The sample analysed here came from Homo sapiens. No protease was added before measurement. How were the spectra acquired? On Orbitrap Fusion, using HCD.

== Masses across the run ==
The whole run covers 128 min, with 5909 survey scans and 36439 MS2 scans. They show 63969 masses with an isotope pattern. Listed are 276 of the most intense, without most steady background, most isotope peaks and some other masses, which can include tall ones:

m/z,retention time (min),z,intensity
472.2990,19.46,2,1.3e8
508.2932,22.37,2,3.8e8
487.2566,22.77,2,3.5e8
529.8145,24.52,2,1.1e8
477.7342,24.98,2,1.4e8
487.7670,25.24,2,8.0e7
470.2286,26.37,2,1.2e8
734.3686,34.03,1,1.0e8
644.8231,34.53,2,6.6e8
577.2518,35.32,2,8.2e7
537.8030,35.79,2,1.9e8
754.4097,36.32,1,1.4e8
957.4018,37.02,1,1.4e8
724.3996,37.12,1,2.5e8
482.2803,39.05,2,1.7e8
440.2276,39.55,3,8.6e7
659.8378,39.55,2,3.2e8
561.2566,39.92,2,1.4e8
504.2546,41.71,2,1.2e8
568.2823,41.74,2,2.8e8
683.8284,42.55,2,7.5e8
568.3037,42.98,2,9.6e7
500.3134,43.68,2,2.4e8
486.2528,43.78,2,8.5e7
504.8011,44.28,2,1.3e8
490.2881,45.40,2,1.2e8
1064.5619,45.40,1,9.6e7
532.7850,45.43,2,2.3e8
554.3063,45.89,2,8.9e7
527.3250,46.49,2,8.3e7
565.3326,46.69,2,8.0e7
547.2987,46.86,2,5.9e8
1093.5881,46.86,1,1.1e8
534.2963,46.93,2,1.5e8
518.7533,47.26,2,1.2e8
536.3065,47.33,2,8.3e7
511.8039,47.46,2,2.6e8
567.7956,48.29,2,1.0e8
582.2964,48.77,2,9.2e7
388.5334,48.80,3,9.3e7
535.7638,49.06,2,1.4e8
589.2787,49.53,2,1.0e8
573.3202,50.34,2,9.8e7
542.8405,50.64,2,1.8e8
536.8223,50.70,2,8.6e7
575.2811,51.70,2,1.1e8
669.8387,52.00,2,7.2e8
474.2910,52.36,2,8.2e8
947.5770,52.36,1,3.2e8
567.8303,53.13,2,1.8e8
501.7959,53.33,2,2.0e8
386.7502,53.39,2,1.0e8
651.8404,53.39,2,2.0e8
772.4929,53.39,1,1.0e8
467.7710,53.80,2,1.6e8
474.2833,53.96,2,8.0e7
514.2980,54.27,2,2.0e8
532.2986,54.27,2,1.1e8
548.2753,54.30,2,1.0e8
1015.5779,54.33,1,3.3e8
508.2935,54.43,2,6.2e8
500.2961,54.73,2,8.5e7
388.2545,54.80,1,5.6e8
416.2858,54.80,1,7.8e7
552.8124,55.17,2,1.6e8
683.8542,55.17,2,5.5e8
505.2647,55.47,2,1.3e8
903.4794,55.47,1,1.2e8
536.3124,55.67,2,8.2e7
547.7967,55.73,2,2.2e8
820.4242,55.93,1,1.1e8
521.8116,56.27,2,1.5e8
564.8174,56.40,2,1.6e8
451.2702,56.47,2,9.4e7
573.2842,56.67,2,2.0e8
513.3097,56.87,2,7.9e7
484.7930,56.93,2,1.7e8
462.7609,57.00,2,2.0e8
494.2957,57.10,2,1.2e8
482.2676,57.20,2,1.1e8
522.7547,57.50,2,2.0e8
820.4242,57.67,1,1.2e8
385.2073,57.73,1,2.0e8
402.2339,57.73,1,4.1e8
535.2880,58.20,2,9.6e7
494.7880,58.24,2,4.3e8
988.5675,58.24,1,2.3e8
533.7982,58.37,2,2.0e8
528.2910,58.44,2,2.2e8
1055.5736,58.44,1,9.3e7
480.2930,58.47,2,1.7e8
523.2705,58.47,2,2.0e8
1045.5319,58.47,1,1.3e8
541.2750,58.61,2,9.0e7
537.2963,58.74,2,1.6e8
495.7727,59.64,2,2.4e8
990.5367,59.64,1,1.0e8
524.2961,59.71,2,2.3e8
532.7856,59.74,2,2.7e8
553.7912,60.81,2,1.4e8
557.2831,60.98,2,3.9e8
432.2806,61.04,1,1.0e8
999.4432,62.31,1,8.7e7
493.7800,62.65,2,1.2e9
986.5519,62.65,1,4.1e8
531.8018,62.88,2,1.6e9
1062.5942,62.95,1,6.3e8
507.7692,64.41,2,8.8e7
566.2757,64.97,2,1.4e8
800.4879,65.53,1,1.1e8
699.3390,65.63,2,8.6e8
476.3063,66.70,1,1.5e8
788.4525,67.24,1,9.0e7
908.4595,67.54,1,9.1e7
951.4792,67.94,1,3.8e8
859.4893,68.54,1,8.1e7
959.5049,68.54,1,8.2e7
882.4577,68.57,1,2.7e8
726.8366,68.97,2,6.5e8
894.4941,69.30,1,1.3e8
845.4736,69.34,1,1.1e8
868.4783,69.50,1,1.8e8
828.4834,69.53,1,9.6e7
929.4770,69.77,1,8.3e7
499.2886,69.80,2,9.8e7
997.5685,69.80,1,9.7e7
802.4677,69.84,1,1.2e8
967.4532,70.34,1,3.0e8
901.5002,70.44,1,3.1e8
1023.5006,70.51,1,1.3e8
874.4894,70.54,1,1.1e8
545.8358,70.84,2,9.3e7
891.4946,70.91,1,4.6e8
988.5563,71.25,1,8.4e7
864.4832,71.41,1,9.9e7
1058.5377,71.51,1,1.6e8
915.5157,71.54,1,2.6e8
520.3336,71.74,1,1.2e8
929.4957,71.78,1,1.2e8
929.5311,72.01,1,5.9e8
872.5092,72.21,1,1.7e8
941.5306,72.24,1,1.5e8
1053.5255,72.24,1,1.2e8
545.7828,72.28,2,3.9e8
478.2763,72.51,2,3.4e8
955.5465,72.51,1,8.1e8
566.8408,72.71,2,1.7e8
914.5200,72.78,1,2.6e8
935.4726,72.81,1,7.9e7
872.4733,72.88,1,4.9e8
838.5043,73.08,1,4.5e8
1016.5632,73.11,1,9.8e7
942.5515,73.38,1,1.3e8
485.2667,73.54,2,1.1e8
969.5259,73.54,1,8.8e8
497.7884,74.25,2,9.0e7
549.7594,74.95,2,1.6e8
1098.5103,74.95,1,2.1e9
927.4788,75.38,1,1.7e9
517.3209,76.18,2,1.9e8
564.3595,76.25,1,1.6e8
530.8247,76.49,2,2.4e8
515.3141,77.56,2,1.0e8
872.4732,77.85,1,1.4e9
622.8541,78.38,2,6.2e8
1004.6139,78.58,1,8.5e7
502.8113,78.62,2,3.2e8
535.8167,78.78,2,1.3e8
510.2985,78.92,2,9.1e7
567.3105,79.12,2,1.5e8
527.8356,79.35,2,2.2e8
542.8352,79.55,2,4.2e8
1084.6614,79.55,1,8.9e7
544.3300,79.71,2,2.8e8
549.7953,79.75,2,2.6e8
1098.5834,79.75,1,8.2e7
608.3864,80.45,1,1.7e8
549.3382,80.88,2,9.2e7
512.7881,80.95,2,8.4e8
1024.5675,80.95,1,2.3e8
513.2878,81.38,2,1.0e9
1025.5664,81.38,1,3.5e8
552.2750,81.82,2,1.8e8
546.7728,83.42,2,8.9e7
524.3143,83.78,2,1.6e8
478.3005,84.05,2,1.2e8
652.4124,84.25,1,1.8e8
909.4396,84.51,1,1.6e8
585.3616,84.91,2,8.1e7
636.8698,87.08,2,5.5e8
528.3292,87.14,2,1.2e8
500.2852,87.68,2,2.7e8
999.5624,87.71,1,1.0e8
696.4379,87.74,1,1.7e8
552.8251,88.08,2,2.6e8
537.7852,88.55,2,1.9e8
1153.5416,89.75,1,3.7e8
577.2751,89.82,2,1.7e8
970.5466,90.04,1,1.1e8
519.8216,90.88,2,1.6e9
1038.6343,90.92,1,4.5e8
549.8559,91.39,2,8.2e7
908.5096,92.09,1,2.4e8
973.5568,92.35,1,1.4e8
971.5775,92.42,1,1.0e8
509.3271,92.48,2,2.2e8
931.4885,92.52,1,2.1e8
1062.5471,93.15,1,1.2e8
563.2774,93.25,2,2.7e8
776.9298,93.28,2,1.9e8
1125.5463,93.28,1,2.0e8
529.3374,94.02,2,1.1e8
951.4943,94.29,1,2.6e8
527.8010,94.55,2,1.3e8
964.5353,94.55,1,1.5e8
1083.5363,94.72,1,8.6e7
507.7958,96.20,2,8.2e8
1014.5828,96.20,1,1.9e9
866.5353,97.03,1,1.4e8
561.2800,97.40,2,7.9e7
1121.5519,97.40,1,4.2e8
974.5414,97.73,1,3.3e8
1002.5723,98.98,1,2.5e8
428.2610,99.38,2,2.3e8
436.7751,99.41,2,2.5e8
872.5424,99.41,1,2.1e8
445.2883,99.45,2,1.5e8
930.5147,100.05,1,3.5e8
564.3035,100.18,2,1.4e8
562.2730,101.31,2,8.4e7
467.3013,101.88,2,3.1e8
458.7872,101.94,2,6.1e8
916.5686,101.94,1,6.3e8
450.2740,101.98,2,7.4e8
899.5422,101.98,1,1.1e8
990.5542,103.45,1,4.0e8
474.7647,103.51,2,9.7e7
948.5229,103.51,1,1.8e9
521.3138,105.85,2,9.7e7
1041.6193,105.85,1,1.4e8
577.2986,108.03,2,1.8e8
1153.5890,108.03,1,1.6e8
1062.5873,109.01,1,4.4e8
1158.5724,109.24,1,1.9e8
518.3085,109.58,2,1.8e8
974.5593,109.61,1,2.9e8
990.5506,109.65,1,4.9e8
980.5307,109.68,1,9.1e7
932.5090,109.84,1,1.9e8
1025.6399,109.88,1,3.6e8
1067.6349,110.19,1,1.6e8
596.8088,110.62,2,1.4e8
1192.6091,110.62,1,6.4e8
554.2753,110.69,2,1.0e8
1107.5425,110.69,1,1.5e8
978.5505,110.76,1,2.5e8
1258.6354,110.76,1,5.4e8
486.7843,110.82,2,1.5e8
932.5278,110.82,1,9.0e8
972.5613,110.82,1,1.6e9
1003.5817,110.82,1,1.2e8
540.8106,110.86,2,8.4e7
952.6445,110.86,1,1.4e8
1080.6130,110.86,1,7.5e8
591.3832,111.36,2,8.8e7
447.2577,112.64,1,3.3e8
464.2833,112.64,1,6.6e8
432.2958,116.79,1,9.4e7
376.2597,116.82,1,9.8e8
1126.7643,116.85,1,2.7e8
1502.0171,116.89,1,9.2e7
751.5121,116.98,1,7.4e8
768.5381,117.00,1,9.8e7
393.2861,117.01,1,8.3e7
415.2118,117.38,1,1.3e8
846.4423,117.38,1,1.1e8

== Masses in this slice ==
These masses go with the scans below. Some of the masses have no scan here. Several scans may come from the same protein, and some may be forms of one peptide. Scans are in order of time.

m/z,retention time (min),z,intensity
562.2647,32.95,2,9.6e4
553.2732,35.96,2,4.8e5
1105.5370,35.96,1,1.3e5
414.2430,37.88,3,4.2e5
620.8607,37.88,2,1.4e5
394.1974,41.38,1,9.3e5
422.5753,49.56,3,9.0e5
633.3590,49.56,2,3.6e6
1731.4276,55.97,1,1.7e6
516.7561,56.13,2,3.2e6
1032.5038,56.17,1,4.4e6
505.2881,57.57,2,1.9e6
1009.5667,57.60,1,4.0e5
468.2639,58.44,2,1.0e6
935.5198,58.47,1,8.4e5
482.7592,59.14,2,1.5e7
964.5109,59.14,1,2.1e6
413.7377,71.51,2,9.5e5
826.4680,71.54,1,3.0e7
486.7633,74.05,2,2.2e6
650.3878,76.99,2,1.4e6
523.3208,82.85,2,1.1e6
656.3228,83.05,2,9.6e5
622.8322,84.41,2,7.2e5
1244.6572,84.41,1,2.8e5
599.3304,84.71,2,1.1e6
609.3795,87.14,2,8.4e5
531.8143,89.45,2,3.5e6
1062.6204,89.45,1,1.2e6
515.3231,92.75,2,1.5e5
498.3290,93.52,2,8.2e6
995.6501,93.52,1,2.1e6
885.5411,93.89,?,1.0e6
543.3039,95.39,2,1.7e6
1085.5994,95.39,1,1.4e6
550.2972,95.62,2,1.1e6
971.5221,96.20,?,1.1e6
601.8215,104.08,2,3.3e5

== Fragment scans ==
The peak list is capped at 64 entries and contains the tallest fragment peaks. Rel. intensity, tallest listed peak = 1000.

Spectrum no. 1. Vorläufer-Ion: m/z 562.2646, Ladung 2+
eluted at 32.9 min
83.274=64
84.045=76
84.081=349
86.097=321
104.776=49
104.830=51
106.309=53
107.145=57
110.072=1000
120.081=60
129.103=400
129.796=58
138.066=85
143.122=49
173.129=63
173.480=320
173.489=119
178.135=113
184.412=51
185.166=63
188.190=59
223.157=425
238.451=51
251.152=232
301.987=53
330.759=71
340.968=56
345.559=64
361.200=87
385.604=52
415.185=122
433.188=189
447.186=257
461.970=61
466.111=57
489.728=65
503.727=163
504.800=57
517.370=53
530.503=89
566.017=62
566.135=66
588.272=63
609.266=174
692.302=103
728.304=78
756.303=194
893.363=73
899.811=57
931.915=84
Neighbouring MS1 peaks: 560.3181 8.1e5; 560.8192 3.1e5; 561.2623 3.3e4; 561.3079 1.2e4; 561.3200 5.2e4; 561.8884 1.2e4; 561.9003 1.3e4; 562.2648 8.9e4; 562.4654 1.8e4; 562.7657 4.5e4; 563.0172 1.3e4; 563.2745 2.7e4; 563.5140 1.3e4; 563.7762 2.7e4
Peptide candidates:
- HIQDDM[Oxidation]HLV (prob. 80%)
- anything else (prob. 20%)
Fragment assignments: 84.045 immonium Q-NH3, 86.097 immonium L/I, 110.072 immonium H, 223.157 a2+, 251.152 b2+, 361.200 b3-H2O+, 447.186 b7++, 503.727 b8++, 609.266 b5+, 692.302 b6-CH4SO+, 728.304 a6+, 756.303 b6+, 893.363 b7+

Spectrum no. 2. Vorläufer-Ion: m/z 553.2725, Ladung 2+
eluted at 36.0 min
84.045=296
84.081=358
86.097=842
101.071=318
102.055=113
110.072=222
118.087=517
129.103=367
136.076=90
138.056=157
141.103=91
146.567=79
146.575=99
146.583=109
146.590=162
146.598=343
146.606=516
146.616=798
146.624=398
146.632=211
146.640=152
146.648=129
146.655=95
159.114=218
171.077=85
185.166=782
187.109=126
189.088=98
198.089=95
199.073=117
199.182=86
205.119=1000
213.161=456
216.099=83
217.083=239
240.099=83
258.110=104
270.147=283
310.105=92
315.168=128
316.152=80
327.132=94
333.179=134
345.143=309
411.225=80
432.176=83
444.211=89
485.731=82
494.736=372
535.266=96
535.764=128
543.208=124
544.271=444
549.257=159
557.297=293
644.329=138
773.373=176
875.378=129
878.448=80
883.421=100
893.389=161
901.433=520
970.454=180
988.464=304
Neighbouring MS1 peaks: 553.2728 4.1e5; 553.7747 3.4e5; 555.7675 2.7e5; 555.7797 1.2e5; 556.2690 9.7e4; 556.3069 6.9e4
Peptide candidates:
- VISEQSEQSV (prob. 99%)
Fragment assignments: 84.045 immonium E-H2O, 86.097 immonium L/I, 101.071 immonium Q, 102.055 immonium E, 118.087 y1+, 185.166 a2+, 187.109 y2-H2O+, 189.088 SE-CO internal, 198.089 QS-H2O internal, 199.073 SE-H2O internal, 205.119 y2+, 213.161 b2+, 216.099 QS internal, 217.083 SE internal, 240.099 EQ-H2O internal, 258.110 EQ internal, 315.168 y3-H2O+, 316.152 y3-NH3+, 327.132 SEQ-H2O internal, 333.179 y3+, 345.143 SEQ internal, 411.225 b4-H2O+, 432.176 SEQS internal, 444.211 y4-H2O+, 544.271 prec-H2O++, 549.257 y5+, 557.297 b5+, 644.329 b6+, 773.373 b7+, 875.378 y8-H2O+, 883.421 b8-H2O+, 893.389 y8+, 901.433 b8+, 970.454 b9-H2O+, 988.464 b9+

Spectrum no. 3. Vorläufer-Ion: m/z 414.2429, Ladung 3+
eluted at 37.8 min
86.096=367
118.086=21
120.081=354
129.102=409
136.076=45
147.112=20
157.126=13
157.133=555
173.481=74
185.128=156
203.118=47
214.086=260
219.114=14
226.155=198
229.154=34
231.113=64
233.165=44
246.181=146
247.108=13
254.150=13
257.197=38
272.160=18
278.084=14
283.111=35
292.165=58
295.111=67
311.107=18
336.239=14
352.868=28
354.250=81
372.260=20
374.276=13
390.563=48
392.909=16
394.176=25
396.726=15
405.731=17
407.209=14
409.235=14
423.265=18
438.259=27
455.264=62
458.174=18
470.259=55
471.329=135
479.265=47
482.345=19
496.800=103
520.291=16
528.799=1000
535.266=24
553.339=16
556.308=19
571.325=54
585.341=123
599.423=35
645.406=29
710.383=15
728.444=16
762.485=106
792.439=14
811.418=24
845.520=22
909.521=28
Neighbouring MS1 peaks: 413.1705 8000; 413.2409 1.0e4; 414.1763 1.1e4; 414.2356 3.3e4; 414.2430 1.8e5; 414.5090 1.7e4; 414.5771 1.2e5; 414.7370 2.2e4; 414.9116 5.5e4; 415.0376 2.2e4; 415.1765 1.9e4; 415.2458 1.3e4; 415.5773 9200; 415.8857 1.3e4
Peptide candidates:
- ALFM[Oxidation]YKPKKV (prob. 99%)
Fragment assignments: 86.096 immonium L/I, 118.086 y1+, 120.081 immonium F, 136.076 immonium Y, 157.133 a2+, 185.128 b2+, 226.155 KP internal, 229.154 y2-NH3+, 246.181 y2+, 257.197 KK internal, 283.111 M[Oxidation]Y-CO internal, 292.165 YK internal, 295.111 FM[Oxidation] internal, 311.107 M[Oxidation]Y internal, 352.868 y8+++, 354.250 KPK internal, 374.276 y3+, 390.563 y9+++, 392.909 prec-CH4SO+++, 423.265 y7-CH4SO++, 455.264 y7++, 458.174 FM[Oxidation]Y internal, 471.329 y4+, 482.345 KPKK internal, 496.800 y8-CH4SO++, 528.799 y8++, 553.339 y9-CH4SO++, 585.341 y9++, 599.423 y5+, 762.485 y6+, 845.520 y7-CH4SO+, 909.521 y7+

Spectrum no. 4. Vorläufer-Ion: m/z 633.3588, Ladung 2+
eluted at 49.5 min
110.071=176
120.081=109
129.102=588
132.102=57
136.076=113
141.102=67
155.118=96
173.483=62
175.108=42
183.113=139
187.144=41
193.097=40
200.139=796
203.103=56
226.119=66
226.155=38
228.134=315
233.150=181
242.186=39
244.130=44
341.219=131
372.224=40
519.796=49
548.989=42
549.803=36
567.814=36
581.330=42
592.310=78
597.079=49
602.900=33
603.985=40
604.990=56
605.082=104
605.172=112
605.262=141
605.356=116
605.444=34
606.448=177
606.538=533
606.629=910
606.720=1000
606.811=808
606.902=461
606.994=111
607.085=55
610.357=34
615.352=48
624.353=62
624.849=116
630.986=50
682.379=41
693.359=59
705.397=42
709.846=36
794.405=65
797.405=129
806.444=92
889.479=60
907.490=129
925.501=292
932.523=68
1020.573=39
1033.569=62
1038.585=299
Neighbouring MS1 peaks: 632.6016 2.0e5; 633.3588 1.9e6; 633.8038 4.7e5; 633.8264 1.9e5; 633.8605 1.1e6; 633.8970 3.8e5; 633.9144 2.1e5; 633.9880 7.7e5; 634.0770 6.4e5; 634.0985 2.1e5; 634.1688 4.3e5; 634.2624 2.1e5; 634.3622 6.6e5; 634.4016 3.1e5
Peptide candidates:
- NLLKDKGYTTL (prob. 99%)
Fragment assignments: 132.102 y1+, 136.076 immonium Y, 200.139 a2+, 228.134 b2+, 233.150 y2+, 341.219 b3+, 372.224 KDK internal, 519.796 y9++, 567.814 b10++, 624.353 prec-H2O++, 624.849 prec-NH3++, 682.379 y6+, 797.405 y7+, 907.490 y8-H2O+, 925.501 y8+, 932.523 b8+, 1020.573 y9-H2O+, 1033.569 b9+, 1038.585 y9+

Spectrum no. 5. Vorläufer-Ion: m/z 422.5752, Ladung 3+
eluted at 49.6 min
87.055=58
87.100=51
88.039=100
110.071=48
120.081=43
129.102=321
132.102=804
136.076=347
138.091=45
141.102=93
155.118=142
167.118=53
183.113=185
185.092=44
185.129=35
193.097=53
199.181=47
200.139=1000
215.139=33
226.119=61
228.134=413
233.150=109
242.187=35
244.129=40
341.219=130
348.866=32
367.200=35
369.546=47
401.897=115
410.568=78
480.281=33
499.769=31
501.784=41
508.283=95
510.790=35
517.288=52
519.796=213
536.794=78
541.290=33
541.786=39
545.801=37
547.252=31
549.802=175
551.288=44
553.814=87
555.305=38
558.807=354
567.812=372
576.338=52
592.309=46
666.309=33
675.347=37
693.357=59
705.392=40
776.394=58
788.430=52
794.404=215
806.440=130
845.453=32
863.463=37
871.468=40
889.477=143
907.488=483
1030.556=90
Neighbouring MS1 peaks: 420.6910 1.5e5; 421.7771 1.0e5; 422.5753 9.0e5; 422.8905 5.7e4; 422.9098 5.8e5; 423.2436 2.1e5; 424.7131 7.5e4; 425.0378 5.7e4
Same neutral mass as scan 4, in a different charge state and at about the same time. The peaks in common include that scan's b2+, b3+, b10++, y1+, y2+ and y9++.
Peptide candidates:
- NLLKDKGYTTL (prob. 98%)
Fragment assignments: 87.055 a1+, 88.039 immonium D, 132.102 y1+, 136.076 immonium Y, 200.139 a2+, 215.139 y2-H2O+, 228.134 b2+, 233.150 y2+, 242.187 LK internal, 244.129 KD internal, 341.219 b3+, 508.283 b9-H2O++, 510.790 y9-H2O++, 517.288 b9++, 519.796 y9++, 558.807 b10-H2O++, 567.812 b10++, 576.338 y10++, 907.488 y8-H2O+

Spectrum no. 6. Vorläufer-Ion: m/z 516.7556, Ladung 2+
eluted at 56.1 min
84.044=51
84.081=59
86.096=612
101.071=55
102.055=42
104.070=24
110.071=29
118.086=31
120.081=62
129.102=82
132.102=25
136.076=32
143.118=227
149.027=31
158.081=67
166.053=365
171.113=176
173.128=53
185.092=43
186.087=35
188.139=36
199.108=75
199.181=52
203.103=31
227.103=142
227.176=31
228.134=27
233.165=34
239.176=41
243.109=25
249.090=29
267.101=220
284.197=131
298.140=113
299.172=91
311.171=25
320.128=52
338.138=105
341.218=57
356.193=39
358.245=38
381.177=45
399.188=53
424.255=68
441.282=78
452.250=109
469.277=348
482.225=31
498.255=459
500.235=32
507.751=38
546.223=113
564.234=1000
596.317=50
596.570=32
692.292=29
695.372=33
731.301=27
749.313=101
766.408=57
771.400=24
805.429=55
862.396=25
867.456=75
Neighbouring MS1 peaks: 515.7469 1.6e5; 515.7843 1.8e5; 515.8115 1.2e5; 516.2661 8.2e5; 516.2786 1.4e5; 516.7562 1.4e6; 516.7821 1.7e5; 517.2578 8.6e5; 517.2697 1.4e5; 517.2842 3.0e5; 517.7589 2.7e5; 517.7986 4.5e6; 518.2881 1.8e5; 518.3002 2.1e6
Peptide candidates:
- GLLGQPEATM[Oxidation] (prob. 99%)
Fragment assignments: 84.044 immonium E-H2O, 86.096 immonium L/I, 101.071 immonium Q, 102.055 immonium E, 143.118 a2+, 166.053 y1+, 171.113 b2+, 186.087 GQ internal, 199.108 PE-CO internal, 199.181 LL-CO internal, 203.103 y2-CH4SO+, 227.103 PE internal, 227.176 LL internal, 249.090 y2-H2O+, 267.101 y2+, 284.197 b3+, 298.140 PEA internal, 299.172 LGQ internal, 320.128 y3-H2O+, 338.138 y3+, 341.218 b4+, 399.188 PEAT internal, 441.282 a5+, 452.250 b5-NH3+, 469.277 b5+, 500.235 y5-CH4SO+, 507.751 prec-H2O++, 546.223 y5-H2O+, 564.234 y5+, 692.292 y6+, 695.372 b7+, 731.301 y7-H2O+, 749.313 y7+, 766.408 b8+, 862.396 y8+, 867.456 b9+

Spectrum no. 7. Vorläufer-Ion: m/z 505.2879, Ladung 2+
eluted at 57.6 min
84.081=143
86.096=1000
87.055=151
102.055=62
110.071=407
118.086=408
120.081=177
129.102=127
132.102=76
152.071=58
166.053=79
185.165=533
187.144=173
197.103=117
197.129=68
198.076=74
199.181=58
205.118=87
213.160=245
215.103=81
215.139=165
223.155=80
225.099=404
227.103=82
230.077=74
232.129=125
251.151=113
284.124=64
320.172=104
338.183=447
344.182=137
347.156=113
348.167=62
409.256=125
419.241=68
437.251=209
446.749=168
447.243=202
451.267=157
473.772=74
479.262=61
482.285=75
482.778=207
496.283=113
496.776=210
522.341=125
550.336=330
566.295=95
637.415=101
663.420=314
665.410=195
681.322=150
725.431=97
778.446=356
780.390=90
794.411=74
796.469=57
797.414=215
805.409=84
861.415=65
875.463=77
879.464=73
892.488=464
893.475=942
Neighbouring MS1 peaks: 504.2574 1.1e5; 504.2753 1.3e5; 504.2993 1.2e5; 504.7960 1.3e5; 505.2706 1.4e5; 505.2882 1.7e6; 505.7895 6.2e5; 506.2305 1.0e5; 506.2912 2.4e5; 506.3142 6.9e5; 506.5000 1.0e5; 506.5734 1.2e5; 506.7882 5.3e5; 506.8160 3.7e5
Peptide candidates:
- VISHLIDNV (prob. 99%)
Fragment assignments: 86.096 immonium L/I, 87.055 immonium N, 110.071 immonium H, 118.086 y1+, 185.165 a2+, 197.103 SH-CO internal, 213.160 b2+, 215.103 y2-NH3+, 223.155 HL-CO internal, 225.099 SH internal, 230.077 DN internal, 232.129 y2+, 251.151 HL internal, 320.172 ISH-H2O internal, 338.183 ISH internal, 347.156 y3+, 409.256 a4+, 419.241 b4-H2O+, 437.251 b4+, 446.749 b8++, 447.243 y8-NH3++, 451.267 ISHL internal, 479.262 HLID internal, 496.283 prec-H2O++, 496.776 prec-NH3++, 522.341 a5+, 550.336 b5+, 663.420 b6+, 778.446 b7+, 780.390 y7-NH3+, 797.414 y7+, 875.463 b8-NH3+, 892.488 b8+, 893.475 y8-NH3+

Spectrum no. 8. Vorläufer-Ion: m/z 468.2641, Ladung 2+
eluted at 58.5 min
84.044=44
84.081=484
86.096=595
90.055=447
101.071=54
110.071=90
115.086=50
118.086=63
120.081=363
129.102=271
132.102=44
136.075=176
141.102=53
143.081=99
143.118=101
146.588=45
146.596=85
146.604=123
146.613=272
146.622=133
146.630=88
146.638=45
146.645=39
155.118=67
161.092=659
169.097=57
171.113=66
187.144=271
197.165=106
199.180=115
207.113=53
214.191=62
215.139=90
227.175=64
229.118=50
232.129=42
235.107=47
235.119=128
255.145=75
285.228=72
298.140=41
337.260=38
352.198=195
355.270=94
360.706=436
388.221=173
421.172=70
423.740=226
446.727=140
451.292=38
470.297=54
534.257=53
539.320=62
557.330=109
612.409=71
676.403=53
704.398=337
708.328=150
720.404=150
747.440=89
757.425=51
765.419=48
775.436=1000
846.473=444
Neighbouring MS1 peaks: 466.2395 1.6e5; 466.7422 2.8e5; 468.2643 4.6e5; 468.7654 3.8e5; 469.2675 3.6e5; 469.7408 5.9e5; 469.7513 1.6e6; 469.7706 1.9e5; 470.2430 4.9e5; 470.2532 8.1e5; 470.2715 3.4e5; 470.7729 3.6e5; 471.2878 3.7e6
Peptide candidates:
- KILDSFAAA (prob. 99%)
Fragment assignments: 84.081 immonium K-NH3, 86.096 immonium L/I, 90.055 y1+, 120.081 immonium F, 143.081 y2-H2O+, 161.092 y2+, 199.180 IL-CO internal, 207.113 SF-CO internal, 214.191 a2+, 227.175 IL internal, 229.118 LD internal, 232.129 y3+, 235.107 SF internal, 337.260 b3-H2O+, 355.270 b3+, 388.221 b7++, 421.172 DSFA internal, 423.740 b8++, 470.297 b4+, 539.320 b5-H2O+, 557.330 b5+, 676.403 a6+, 704.398 b6+, 747.440 a7+, 757.425 b7-H2O+, 775.436 b7+, 846.473 b8+

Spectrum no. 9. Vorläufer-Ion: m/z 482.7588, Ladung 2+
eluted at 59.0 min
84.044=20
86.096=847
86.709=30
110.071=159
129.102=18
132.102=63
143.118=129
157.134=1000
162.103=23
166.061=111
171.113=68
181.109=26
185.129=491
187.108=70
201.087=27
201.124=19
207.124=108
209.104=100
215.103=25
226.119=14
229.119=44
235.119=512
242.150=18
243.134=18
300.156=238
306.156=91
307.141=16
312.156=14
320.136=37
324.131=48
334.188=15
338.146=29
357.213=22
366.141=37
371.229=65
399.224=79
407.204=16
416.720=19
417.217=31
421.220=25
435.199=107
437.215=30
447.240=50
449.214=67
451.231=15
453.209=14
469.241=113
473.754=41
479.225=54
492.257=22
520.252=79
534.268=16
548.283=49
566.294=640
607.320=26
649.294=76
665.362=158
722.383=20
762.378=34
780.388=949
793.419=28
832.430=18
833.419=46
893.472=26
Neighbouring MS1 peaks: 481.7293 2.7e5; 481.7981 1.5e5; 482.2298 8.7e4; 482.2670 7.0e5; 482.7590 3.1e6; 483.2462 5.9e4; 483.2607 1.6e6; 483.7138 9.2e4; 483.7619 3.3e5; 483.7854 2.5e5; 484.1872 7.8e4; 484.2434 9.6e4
Peptide candidates:
- ALDVPHAEL (prob. 99%)
Fragment assignments: 84.044 immonium E-H2O, 86.096 immonium L/I, 110.071 immonium H, 132.102 y1+, 157.134 a2+, 181.109 HA-CO internal, 185.129 b2+, 187.108 DV-CO internal, 201.087 AE internal, 201.124 LD-CO internal, 207.124 PH-CO internal, 209.104 HA internal, 215.103 DV internal, 226.119 y4-H2O++, 229.119 LD internal, 235.119 PH internal, 243.134 y2-H2O+, 300.156 b3+, 306.156 PHA internal, 312.156 DVP internal, 320.136 HAE-H2O internal, 334.188 VPH internal, 338.146 HAE internal, 371.229 a4+, 399.224 b4+, 435.199 PHAE internal, 447.240 y8++, 449.214 DVPH internal, 451.231 y4-H2O+, 469.241 y4+, 473.754 prec-H2O++, 548.283 y5-H2O+, 566.294 y5+, 665.362 y6+, 762.378 y7-H2O+, 780.388 y7+, 833.419 b8+, 893.472 y8+

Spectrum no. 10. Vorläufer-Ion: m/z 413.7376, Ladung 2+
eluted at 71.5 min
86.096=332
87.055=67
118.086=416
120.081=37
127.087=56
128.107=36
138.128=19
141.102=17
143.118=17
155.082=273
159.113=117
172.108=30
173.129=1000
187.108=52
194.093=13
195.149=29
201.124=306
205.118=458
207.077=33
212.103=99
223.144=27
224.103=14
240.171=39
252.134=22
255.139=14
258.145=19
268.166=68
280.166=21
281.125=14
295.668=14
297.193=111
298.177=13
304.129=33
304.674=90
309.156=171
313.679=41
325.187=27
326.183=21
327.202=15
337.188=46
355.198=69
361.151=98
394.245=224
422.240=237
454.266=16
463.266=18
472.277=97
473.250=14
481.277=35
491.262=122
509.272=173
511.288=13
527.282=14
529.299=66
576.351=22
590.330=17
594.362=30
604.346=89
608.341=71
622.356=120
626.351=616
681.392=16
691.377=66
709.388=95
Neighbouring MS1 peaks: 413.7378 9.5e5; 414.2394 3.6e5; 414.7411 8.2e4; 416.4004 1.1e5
Peptide candidates:
- SLPGPGLSV (prob. 99%)
Fragment assignments: 86.096 immonium L/I, 118.086 y1+, 127.087 PG-CO internal, 155.082 PG internal, 173.129 a2+, 187.108 y2-H2O+, 201.124 b2+, 205.118 y2+, 212.103 GPG internal, 252.134 PGP internal, 258.145 GLS internal, 268.166 LPG internal, 280.166 b3-H2O+, 298.177 b3+, 309.156 PGPG internal, 325.187 GPGL internal, 327.202 a4+, 337.188 b4-H2O+, 355.198 b4+, 422.240 PGPGL internal, 454.266 y5-H2O+, 472.277 y5+, 481.277 a6+, 491.262 b6-H2O+, 509.272 b6+, 511.288 y6-H2O+, 529.299 y6+, 594.362 a7+, 604.346 b7-H2O+, 608.341 y7-H2O+, 622.356 b7+, 626.351 y7+, 681.392 a8+, 691.377 b8-H2O+, 709.388 b8+

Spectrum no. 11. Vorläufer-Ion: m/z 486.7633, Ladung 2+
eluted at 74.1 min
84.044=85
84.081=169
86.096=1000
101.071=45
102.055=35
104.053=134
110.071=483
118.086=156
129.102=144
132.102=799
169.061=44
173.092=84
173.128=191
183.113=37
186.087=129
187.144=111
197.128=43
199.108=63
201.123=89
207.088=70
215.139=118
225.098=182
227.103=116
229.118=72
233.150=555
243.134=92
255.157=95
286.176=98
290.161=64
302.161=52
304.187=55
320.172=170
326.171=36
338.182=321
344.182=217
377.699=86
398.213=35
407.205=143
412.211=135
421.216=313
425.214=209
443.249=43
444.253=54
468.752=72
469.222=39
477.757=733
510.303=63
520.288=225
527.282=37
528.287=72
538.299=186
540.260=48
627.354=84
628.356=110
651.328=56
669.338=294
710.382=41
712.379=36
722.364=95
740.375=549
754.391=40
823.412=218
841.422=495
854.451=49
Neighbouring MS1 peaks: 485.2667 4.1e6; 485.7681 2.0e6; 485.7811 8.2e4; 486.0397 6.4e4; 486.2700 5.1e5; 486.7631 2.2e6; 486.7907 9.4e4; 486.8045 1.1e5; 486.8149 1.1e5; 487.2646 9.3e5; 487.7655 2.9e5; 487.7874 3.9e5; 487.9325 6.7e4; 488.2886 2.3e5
Peptide candidates:
- SLHSLMATL (prob. 99%)
Fragment assignments: 86.096 immonium L/I, 104.053 immonium M, 110.071 immonium H, 132.102 y1+, 173.092 AT internal, 173.128 a2+, 183.113 b2-H2O+, 201.123 b2+, 207.088 HS-H2O internal, 215.139 y2-H2O+, 225.098 HS internal, 233.150 y2+, 286.176 y3-H2O+, 304.187 y3+, 320.172 b3-H2O+, 326.171 b6-H2O++, 338.182 b3+, 377.699 y7-H2O++, 407.205 b4-H2O+, 412.211 b8-H2O++, 421.216 b8++, 425.214 b4+, 443.249 y8++, 469.222 HSLM internal, 477.757 prec-H2O++, 510.303 a5+, 520.288 b5-H2O+, 538.299 b5+, 651.328 b6-H2O+, 669.338 b6+, 712.379 a7+, 722.364 b7-H2O+, 740.375 b7+, 754.391 y7-H2O+, 823.412 b8-H2O+, 841.422 b8+

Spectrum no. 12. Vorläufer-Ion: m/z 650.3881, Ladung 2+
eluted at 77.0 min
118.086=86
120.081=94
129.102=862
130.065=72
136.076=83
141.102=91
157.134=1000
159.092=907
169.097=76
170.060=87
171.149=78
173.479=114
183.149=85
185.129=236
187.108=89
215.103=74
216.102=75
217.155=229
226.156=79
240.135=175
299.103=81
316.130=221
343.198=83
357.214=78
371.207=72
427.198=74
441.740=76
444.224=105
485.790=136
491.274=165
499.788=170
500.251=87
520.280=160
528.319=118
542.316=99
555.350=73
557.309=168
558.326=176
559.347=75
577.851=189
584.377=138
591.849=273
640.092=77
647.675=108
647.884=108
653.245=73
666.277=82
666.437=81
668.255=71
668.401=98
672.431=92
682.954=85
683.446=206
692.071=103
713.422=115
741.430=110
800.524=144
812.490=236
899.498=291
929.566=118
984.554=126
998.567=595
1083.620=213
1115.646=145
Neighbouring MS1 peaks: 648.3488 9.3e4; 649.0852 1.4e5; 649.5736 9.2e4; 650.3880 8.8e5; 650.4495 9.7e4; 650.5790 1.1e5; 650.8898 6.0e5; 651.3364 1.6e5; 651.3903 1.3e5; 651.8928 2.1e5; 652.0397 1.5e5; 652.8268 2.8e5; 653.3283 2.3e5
Peptide candidates:
- AIWEKIKDVVV (prob. 99%)
Fragment assignments: 118.086 y1+, 157.134 a2+, 159.092 immonium W, 185.129 b2+, 217.155 y2+, 343.198 KDV internal, 357.214 IKD internal, 371.207 b3+, 444.224 WEK internal, 500.251 b4+, 542.316 b9++, 557.309 IWEK internal, 558.326 y9++, 559.347 y5+, 591.849 b10++, 672.431 y6+, 741.430 b6+, 800.524 y7+, 929.566 y8+, 984.554 b8+, 1083.620 b9+, 1115.646 y9+

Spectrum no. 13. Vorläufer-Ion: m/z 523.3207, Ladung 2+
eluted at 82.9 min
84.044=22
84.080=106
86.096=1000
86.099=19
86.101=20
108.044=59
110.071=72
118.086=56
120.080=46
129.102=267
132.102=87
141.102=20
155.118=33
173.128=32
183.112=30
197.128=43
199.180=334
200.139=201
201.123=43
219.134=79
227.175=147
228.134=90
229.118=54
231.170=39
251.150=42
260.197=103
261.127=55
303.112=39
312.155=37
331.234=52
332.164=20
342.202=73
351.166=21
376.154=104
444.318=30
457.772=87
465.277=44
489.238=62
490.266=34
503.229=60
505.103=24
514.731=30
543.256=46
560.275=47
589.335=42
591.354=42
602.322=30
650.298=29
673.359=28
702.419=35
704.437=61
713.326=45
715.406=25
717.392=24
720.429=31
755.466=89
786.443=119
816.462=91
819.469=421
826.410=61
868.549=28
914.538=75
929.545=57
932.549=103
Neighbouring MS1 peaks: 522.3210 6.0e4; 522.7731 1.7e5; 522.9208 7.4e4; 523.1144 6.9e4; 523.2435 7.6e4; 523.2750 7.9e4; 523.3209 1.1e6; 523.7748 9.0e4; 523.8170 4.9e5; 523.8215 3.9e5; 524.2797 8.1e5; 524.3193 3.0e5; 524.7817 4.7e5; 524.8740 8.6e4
Peptide candidates:
- LLDLM[Oxidation]IAKI (prob. 99%)
Fragment assignments: 84.080 immonium K-NH3, 86.096 immonium L/I, 132.102 y1+, 199.180 a2+, 200.139 AK internal, 201.123 LD-CO internal, 227.175 b2+, 229.118 LD internal, 260.197 y2+, 261.127 LM[Oxidation] internal, 331.234 y3+, 332.164 M[Oxidation]IA internal, 342.202 b3+, 376.154 DLM[Oxidation] internal, 444.318 y4+, 457.772 b8++, 489.238 LDLM[Oxidation] internal, 591.354 y5+, 602.322 b5+, 704.437 y6+, 715.406 b6+, 755.466 y7-CH4SO+, 786.443 b7+, 819.469 y7+, 868.549 y8-CH4SO+, 914.538 b8+, 932.549 y8+

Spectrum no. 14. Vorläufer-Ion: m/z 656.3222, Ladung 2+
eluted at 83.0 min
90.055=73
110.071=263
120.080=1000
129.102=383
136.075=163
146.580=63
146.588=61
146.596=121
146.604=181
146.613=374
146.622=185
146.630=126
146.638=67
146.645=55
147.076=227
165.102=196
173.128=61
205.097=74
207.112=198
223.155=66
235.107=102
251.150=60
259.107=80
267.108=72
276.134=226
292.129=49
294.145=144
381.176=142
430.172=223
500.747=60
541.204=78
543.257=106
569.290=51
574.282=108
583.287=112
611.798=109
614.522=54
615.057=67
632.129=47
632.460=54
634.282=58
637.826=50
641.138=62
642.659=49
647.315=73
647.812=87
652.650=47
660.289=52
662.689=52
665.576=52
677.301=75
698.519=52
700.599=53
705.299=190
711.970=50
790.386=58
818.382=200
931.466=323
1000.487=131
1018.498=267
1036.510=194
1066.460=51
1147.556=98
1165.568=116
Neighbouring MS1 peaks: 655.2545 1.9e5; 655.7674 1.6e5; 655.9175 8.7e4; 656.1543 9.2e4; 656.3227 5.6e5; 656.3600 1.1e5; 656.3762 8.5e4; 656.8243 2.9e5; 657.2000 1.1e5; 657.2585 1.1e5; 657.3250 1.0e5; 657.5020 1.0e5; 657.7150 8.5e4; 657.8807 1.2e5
Peptide candidates:
- FQYEHILSFGA (prob. 99%)
Fragment assignments: 90.055 y1+, 110.071 immonium H, 120.080 immonium F, 136.075 immonium Y, 147.076 y2+, 205.097 FG internal, 207.112 SF-CO internal, 223.155 HI-CO internal, 235.107 SF internal, 251.150 HI internal, 259.107 b2-NH3+, 267.108 EH internal, 276.134 b2+, 292.129 QY internal, 294.145 y3+, 381.176 y4+, 430.172 YEH internal, 500.747 b8-H2O++, 543.257 YEHI internal, 574.282 b9-H2O++, 583.287 b9++, 611.798 b10++, 647.315 prec-H2O++, 647.812 prec-NH3++, 677.301 a5+, 705.299 b5+, 790.386 a6+, 818.382 b6+, 931.466 b7+, 1000.487 b8-H2O+, 1018.498 b8+, 1036.510 y9+, 1147.556 b9-H2O+, 1165.568 b9+

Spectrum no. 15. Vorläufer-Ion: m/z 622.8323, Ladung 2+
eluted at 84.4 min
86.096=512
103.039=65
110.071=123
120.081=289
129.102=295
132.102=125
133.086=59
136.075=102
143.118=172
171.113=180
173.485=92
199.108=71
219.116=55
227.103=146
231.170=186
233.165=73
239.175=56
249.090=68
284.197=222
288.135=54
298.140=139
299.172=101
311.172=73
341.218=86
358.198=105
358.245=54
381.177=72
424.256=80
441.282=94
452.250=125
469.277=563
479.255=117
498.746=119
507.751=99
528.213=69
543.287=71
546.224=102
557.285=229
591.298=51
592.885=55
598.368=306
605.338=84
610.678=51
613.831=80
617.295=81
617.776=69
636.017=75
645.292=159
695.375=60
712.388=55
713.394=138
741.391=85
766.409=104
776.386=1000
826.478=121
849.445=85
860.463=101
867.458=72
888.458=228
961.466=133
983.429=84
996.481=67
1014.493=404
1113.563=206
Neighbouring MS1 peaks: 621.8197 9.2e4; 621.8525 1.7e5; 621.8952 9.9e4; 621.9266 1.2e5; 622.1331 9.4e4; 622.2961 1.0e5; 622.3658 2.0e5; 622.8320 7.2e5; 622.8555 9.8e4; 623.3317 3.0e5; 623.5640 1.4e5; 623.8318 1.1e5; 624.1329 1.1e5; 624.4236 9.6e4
Compared with scan 6, the neutral mass is about 212.15 Da heavier. Recurring here: scan 6's b2+, b3+, b4+, b5+, b7+, b8+ and b9+. Shifted by that mass: scan 6's y2+ to 479.255 (y4+ here), y5+ to 776.386 (y7+ here), y7+ to 961.466 (y9+ here).
Peptide candidates:
- GLLGQPEATM[Oxidation]VL (prob. 99%)
Fragment assignments: 86.096 immonium L/I, 132.102 y1+, 143.118 a2+, 171.113 b2+, 199.108 PE-CO internal, 227.103 PE internal, 231.170 y2+, 249.090 TM[Oxidation] internal, 284.197 b3+, 298.140 PEA internal, 299.172 LGQ internal, 341.218 b4+, 441.282 a5+, 452.250 b5-NH3+, 469.277 b5+, 479.255 y4+, 546.224 PEATM[Oxidation] internal, 613.831 prec-H2O++, 645.292 PEATM[Oxidation]V internal, 695.375 b7+, 712.388 y7-CH4SO+, 766.409 b8+, 776.386 y7+, 849.445 b9-H2O+, 867.458 b9+, 961.466 y9+, 996.481 b10-H2O+, 1014.493 b10+, 1113.563 b11+

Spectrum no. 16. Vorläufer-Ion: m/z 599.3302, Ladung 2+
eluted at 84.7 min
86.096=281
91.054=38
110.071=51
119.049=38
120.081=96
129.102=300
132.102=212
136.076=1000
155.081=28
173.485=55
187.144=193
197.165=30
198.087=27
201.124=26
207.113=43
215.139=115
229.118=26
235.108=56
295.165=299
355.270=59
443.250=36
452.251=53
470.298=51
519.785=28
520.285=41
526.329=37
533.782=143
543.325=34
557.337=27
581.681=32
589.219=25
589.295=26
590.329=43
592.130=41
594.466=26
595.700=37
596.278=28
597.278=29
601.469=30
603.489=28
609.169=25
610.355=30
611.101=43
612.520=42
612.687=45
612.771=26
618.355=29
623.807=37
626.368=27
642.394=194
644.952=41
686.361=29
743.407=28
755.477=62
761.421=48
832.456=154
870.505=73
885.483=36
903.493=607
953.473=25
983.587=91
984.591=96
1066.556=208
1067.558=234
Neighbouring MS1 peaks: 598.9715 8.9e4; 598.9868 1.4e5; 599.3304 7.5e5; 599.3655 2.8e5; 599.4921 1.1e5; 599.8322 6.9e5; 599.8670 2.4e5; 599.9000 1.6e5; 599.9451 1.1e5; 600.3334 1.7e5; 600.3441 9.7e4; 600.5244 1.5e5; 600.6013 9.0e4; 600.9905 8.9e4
Peptide candidates:
- KLIDFGSAAYL (prob. 99%)
Fragment assignments: 86.096 immonium L/I, 120.081 immonium F, 132.102 y1+, 136.076 immonium Y, 201.124 ID-CO internal, 207.113 AY-CO internal, 229.118 ID internal, 235.108 AY internal, 295.165 y2+, 355.270 b3+, 443.250 b9-H2O++, 452.251 b9++, 470.298 b4+, 533.782 b10++, 590.329 prec-H2O++, 743.407 b7-H2O+, 761.421 b7+, 832.456 b8+, 885.483 b9-H2O+, 903.493 b9+, 1066.556 b10+, 1067.558 b10+ iso1
Probably mixed in: TIIDLPGITRV/2 at m/z 599.36, with 215.139 b2+, 642.394 y6+, 755.477 y7+, 870.505 y8+, 983.587 y9+

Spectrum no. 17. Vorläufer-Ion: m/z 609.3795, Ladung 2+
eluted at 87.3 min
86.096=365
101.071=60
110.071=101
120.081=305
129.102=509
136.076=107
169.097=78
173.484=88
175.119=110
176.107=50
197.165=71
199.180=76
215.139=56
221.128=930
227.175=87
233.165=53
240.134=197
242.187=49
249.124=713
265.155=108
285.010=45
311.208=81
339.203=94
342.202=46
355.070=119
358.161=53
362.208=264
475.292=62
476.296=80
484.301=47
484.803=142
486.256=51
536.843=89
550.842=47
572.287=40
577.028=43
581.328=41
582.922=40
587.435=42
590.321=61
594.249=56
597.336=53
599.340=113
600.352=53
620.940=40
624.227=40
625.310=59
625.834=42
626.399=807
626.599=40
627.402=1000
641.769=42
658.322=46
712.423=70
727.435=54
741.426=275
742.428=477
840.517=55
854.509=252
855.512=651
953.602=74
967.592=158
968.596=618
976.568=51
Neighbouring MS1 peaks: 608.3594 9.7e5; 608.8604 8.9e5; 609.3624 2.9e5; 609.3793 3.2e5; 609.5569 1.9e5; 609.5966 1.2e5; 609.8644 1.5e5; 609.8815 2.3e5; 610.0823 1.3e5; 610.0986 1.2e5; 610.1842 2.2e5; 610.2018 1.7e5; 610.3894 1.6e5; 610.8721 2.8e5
Peptide candidates:
- KLEDLKLLFV (prob. 90%)
Fragment assignments: 86.096 immonium L/I, 120.081 immonium F, 242.187 b2+, 265.155 y2+, 486.256 b4+, 550.842 b9++, 581.328 b5-H2O+, 599.340 b5+, 727.435 b6+, 840.517 b7+, 953.602 b8+, 976.568 y8+

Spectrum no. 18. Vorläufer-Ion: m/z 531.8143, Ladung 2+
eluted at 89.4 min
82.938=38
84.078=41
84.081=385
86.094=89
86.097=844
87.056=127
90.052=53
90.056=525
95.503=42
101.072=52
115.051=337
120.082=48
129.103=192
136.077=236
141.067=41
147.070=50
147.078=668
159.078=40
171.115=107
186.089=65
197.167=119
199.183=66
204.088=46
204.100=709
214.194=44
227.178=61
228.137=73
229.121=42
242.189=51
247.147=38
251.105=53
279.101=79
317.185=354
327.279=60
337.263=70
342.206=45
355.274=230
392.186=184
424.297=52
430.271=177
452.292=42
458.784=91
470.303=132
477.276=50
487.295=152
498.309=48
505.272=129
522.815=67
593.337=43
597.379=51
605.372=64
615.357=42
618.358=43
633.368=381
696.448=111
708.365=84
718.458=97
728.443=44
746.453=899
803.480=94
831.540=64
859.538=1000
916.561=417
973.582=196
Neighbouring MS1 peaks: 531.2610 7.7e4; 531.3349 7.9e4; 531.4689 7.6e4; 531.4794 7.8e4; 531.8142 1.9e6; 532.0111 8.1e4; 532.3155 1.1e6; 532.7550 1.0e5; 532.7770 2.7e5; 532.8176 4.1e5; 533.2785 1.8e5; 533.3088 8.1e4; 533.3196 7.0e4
Peptide candidates:
- KLIDYILGGA (prob. 99%)
Fragment assignments: 84.081 immonium K-NH3, 86.097 immonium L/I, 87.056 GG-CO internal, 90.056 y1+, 115.051 GG internal, 136.077 immonium Y, 147.078 y2+, 171.115 LG internal, 186.089 y3-H2O+, 199.183 LI-CO internal, 204.100 y3+, 214.194 a2+, 227.178 LI internal, 228.137 LGG internal, 229.121 ID internal, 242.189 b2+, 251.105 DY-CO internal, 279.101 DY internal, 317.185 y4+, 327.279 a3+, 337.263 b3-H2O+, 342.206 LID internal, 355.274 b3+, 392.186 IDY internal, 430.271 y5+, 452.292 b4-H2O+, 458.784 b8++, 470.303 b4+, 487.295 b9++, 505.272 LIDY internal, 522.815 prec-H2O++, 593.337 y6+, 605.372 a5+, 615.357 b5-H2O+, 633.368 b5+, 708.365 y7+, 718.458 a6+, 728.443 b6-H2O+, 746.453 b6+, 831.540 a7+, 859.538 b7+, 916.561 b8+, 973.582 b9+

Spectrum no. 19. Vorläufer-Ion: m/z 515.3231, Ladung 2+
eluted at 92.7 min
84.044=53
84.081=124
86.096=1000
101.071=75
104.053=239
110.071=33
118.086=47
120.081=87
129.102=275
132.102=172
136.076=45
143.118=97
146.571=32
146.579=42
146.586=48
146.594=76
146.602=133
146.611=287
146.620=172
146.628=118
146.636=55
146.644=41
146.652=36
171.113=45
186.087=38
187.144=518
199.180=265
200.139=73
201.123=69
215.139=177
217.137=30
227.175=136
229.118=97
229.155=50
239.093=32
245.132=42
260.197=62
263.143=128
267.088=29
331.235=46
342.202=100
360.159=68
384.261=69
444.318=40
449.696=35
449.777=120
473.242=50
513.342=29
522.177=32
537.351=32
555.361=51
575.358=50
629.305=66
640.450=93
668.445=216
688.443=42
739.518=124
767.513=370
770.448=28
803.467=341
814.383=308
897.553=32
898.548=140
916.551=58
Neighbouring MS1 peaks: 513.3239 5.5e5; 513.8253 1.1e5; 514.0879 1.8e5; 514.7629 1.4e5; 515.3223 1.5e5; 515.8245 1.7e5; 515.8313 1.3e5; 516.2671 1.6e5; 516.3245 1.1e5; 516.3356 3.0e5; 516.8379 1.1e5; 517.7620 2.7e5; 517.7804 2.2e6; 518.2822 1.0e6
Relative to scan 13, the neutral mass is about 16.00 Da lighter. Shared peaks include scan 13's b2+, b3+, y1+, y2+, y3+ and y4+. Moved by the same mass, divided by the ion's charge: that scan's b7+ to 770.448, b8+ to 898.548, b8++ to 449.777, y5+ to 575.358, y6+ to 688.443.
Peptide candidates:
- LLDLMIAKI (prob. 99%)
Fragment assignments: 84.081 immonium K-NH3, 86.096 immonium L/I, 104.053 immonium M, 132.102 y1+, 199.180 a2+, 227.175 b2+, 260.197 y2+, 331.235 y3+, 342.202 b3+, 360.159 DLM internal, 444.318 y4+, 449.777 b8++, 473.242 LDLM internal, 575.358 y5+, 688.443 y6+, 770.448 b7+, 803.467 y7+, 898.548 b8+, 916.551 y8+

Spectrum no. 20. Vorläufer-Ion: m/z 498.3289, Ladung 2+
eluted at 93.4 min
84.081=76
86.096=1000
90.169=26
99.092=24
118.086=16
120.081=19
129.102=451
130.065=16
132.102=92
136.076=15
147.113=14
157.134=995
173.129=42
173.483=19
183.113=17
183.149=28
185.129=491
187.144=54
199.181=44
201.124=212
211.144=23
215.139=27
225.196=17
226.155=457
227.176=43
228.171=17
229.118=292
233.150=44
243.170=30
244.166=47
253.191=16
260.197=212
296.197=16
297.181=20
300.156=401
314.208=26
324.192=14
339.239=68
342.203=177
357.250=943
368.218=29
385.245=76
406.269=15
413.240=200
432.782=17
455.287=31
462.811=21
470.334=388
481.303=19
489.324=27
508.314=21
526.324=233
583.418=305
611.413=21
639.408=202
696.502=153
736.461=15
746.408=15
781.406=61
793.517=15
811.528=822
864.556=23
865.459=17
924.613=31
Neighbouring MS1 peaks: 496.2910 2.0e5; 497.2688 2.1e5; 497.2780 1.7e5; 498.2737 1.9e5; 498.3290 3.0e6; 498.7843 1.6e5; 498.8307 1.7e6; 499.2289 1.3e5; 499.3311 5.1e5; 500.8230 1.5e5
Peptide candidates:
- ALDLLLPKL (prob. 99%)
Fragment assignments: 84.081 immonium K-NH3, 86.096 immonium L/I, 132.102 y1+, 157.134 a2+, 183.149 LP-CO internal, 185.129 b2+, 199.181 LL-CO internal, 201.124 LD-CO internal, 211.144 LP internal, 226.155 PK internal, 227.176 LL internal, 229.118 LD internal, 243.170 y2-NH3+, 260.197 y2+, 300.156 b3+, 339.239 y3-H2O+, 342.203 LDL internal, 357.250 y3+, 385.245 a4+, 406.269 y7++, 413.240 b4+, 432.782 b8++, 455.287 LDLL internal, 462.811 y8++, 470.334 y4+, 489.324 prec-H2O++, 508.314 b5-H2O+, 526.324 b5+, 583.418 y5+, 611.413 a6+, 639.408 b6+, 696.502 y6+, 736.461 b7+, 793.517 y7-H2O+, 811.528 y7+, 864.556 b8+, 924.613 y8+

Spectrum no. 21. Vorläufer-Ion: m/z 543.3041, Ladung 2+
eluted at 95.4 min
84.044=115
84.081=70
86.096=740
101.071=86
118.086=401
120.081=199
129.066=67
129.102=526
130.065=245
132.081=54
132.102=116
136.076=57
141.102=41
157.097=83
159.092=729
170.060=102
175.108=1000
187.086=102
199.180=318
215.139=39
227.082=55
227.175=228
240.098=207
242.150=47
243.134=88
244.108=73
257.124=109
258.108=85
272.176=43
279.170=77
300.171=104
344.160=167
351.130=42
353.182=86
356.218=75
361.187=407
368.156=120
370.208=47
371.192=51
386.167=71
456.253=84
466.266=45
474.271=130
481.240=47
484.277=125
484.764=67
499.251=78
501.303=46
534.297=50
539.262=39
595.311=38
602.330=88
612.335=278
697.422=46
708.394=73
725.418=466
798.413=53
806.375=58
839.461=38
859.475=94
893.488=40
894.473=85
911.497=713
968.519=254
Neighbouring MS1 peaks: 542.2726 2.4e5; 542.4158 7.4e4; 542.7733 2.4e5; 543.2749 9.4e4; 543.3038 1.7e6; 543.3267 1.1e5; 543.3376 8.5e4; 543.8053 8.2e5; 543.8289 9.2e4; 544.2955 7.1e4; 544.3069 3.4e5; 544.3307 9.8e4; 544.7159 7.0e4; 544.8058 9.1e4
Peptide candidates:
- LLEQQLWGV (prob. 99%)
Fragment assignments: 84.044 immonium E-H2O, 86.096 immonium L/I, 101.071 immonium Q, 118.086 y1+, 157.097 y2-H2O+, 159.092 immonium W, 175.108 y2+, 199.180 a2+, 215.139 LE-CO internal, 227.175 b2+, 240.098 EQ-H2O internal, 242.150 QL internal, 243.134 LE internal, 244.108 WG internal, 257.124 QQ internal, 258.108 EQ internal, 272.176 LW-CO internal, 300.171 LW internal, 353.182 LEQ-H2O internal, 356.218 b3+, 361.187 y3+, 368.156 EQQ-H2O internal, 370.208 QQL internal, 371.192 LEQ internal, 386.167 EQQ internal, 466.266 b4-H2O+, 474.271 y4+, 484.277 b4+, 499.251 LEQQ internal, 534.297 prec-H2O++, 595.311 b5-NH3+, 602.330 y5+, 612.335 b5+, 697.422 a6+, 708.394 b6-NH3+, 725.418 b6+, 893.488 b7-H2O+, 894.473 b7-NH3+, 911.497 b7+, 968.519 b8+

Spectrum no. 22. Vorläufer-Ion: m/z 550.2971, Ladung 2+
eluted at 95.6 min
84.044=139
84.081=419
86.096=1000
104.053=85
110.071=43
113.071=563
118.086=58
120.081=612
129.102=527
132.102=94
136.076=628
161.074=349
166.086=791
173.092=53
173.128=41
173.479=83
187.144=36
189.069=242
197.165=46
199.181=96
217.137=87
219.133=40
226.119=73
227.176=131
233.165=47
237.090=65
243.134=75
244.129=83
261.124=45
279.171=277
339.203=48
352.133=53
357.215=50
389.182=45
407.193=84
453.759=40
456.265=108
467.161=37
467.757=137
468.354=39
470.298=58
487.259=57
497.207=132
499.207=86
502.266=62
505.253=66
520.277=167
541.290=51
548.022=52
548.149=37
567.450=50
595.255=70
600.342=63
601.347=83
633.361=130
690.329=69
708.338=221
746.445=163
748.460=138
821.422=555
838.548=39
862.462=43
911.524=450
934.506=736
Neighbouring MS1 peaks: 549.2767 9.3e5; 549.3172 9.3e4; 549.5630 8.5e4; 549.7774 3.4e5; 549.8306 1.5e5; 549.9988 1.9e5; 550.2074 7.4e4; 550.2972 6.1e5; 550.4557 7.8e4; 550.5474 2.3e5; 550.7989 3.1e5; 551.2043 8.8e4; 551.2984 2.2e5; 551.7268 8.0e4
Peptide candidates:
- GMYDKILLF (prob. 99%)
Fragment assignments: 84.081 immonium K-NH3, 86.096 immonium L/I, 104.053 immonium M, 120.081 immonium F, 136.076 immonium Y, 161.074 a2+, 166.086 y1+, 189.069 b2+, 199.181 IL-CO internal, 227.176 IL internal, 244.129 DK internal, 279.171 y2+, 352.133 b3+, 357.215 DKI internal, 407.193 YDK internal, 456.265 y7++, 467.161 b4+, 467.757 b8++, 468.354 KILL internal, 470.298 DKIL internal, 520.277 YDKI internal, 541.290 prec-H2O++, 595.255 b5+, 690.329 b6-H2O+, 708.338 b6+, 748.460 y6+, 821.422 b7+, 911.524 y7+, 934.506 b8+

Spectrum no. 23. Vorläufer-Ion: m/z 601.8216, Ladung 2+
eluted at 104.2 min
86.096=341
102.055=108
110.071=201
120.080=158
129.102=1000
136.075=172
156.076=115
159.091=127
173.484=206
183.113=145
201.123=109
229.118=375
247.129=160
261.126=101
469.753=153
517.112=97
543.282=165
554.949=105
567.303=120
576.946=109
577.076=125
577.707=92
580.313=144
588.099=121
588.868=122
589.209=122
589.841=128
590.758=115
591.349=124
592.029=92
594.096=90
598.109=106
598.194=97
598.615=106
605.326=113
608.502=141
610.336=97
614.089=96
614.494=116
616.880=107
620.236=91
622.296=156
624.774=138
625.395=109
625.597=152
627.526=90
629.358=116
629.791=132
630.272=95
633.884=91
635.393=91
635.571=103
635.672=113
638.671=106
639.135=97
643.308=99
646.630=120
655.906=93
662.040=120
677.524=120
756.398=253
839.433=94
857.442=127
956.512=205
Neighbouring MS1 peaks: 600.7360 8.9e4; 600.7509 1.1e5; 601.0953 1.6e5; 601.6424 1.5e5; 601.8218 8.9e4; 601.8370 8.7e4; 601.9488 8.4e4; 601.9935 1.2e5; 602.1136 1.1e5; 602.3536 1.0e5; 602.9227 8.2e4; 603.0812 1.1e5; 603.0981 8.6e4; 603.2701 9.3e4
Peptide candidates:
- LM[Oxidation]LPDGITVEV (prob. 99%)
Fragment assignments: 86.096 immonium L/I, 102.055 immonium E, 229.118 y2-H2O+, 247.129 y2+, 261.126 b2+, 643.308 b6+, 756.398 b7+, 839.433 b8-H2O+, 857.442 b8+, 956.512 b9+

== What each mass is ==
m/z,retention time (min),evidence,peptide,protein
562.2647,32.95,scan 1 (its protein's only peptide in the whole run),HIQDDM[Oxidation]HLV (uncertain),"FANCD2, if the peptide is right (rests on one peptide)"
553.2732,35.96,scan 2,VISEQSEQSV,SON
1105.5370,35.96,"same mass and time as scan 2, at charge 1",VISEQSEQSV,SON
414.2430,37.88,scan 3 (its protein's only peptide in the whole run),ALFM[Oxidation]YKPKKV,SLC35B1 (rests on one peptide)
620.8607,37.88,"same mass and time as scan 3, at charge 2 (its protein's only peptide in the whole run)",ALFM[Oxidation]YKPKKV,SLC35B1 (rests on one peptide)
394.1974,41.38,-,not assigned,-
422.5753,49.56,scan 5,NLLKDKGYTTL,MYO10
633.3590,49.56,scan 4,NLLKDKGYTTL,MYO10
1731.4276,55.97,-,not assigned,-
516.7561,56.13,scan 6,GLLGQPEATM[Oxidation],SON
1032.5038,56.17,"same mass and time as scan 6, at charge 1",GLLGQPEATM[Oxidation],SON
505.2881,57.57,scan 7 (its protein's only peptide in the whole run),VISHLIDNV,PLCH1 (rests on one peptide)
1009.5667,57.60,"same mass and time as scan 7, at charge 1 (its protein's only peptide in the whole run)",VISHLIDNV,PLCH1 (rests on one peptide)
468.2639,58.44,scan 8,KILDSFAAA,SON
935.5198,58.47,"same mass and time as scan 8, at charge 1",KILDSFAAA,SON
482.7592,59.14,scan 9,ALDVPHAEL,PASK
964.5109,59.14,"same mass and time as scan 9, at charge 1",ALDVPHAEL,PASK
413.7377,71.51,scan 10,SLPGPGLSV,PRKD3
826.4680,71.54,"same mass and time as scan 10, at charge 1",SLPGPGLSV,PRKD3
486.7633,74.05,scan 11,SLHSLMATL,MYO10
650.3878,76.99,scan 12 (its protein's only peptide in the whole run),AIWEKIKDVVV,TTLL4 (rests on one peptide)
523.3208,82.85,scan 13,LLDLM[Oxidation]IAKI,ATXN10
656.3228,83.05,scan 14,FQYEHILSFGA,MYO10
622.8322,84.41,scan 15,GLLGQPEATM[Oxidation]VL,SON
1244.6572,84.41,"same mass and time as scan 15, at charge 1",GLLGQPEATM[Oxidation]VL,SON
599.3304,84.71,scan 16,KLIDFGSAAYL,PASK
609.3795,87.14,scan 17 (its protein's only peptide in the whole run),KLEDLKLLFV,MED7 (rests on one peptide)
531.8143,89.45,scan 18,KLIDYILGGA,PPP1R15B
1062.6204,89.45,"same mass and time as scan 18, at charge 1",KLIDYILGGA,PPP1R15B
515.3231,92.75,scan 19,LLDLMIAKI,ATXN10
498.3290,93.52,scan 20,ALDLLLPKL,ADSL
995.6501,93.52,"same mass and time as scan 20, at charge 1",ALDLLLPKL,ADSL
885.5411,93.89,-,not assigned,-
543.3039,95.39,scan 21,LLEQQLWGV,PPP1R15B
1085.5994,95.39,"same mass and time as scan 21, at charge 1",LLEQQLWGV,PPP1R15B
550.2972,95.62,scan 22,GMYDKILLF,PRKD3 (or a close relative)
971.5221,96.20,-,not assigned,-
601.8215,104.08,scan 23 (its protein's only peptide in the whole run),LM[Oxidation]LPDGITVEV,AKAP1 (rests on one peptide)

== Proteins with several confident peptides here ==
- Scans 2, 6, 8 and 15: 4 peptides of Protein SON (SON, P18583). These scans cover residues 221-230, 240-248 and 535-546 of its 2426 residues.
- Scans 4, 5, 11 and 14: 3 peptides of Unconventional myosin-X (MYO10, Q9HD67). These scans cover residues 618-626, 1555-1565 and 1994-2004 of its 2058 residues.
- Scans 9 and 16: 2 peptides of PAS domain-containing serine/threonine-protein kinase (PASK, Q96RG2). These scans cover residues 674-682 and 1143-1153 of its 1323 residues.
- Scans 10 and 22: 2 peptides of Serine/threonine-protein kinase D3 (PRKD3, O94806). These scans cover residues 104-112 and 216-224 of its 890 residues. 1 of the peptides could also come from a close relative.
- Scans 18 and 21: 2 peptides of Protein phosphatase 1 regulatory subunit 15B (PPP1R15B, Q5SWA1). These scans cover residues 175-183 and 424-433 of its 713 residues.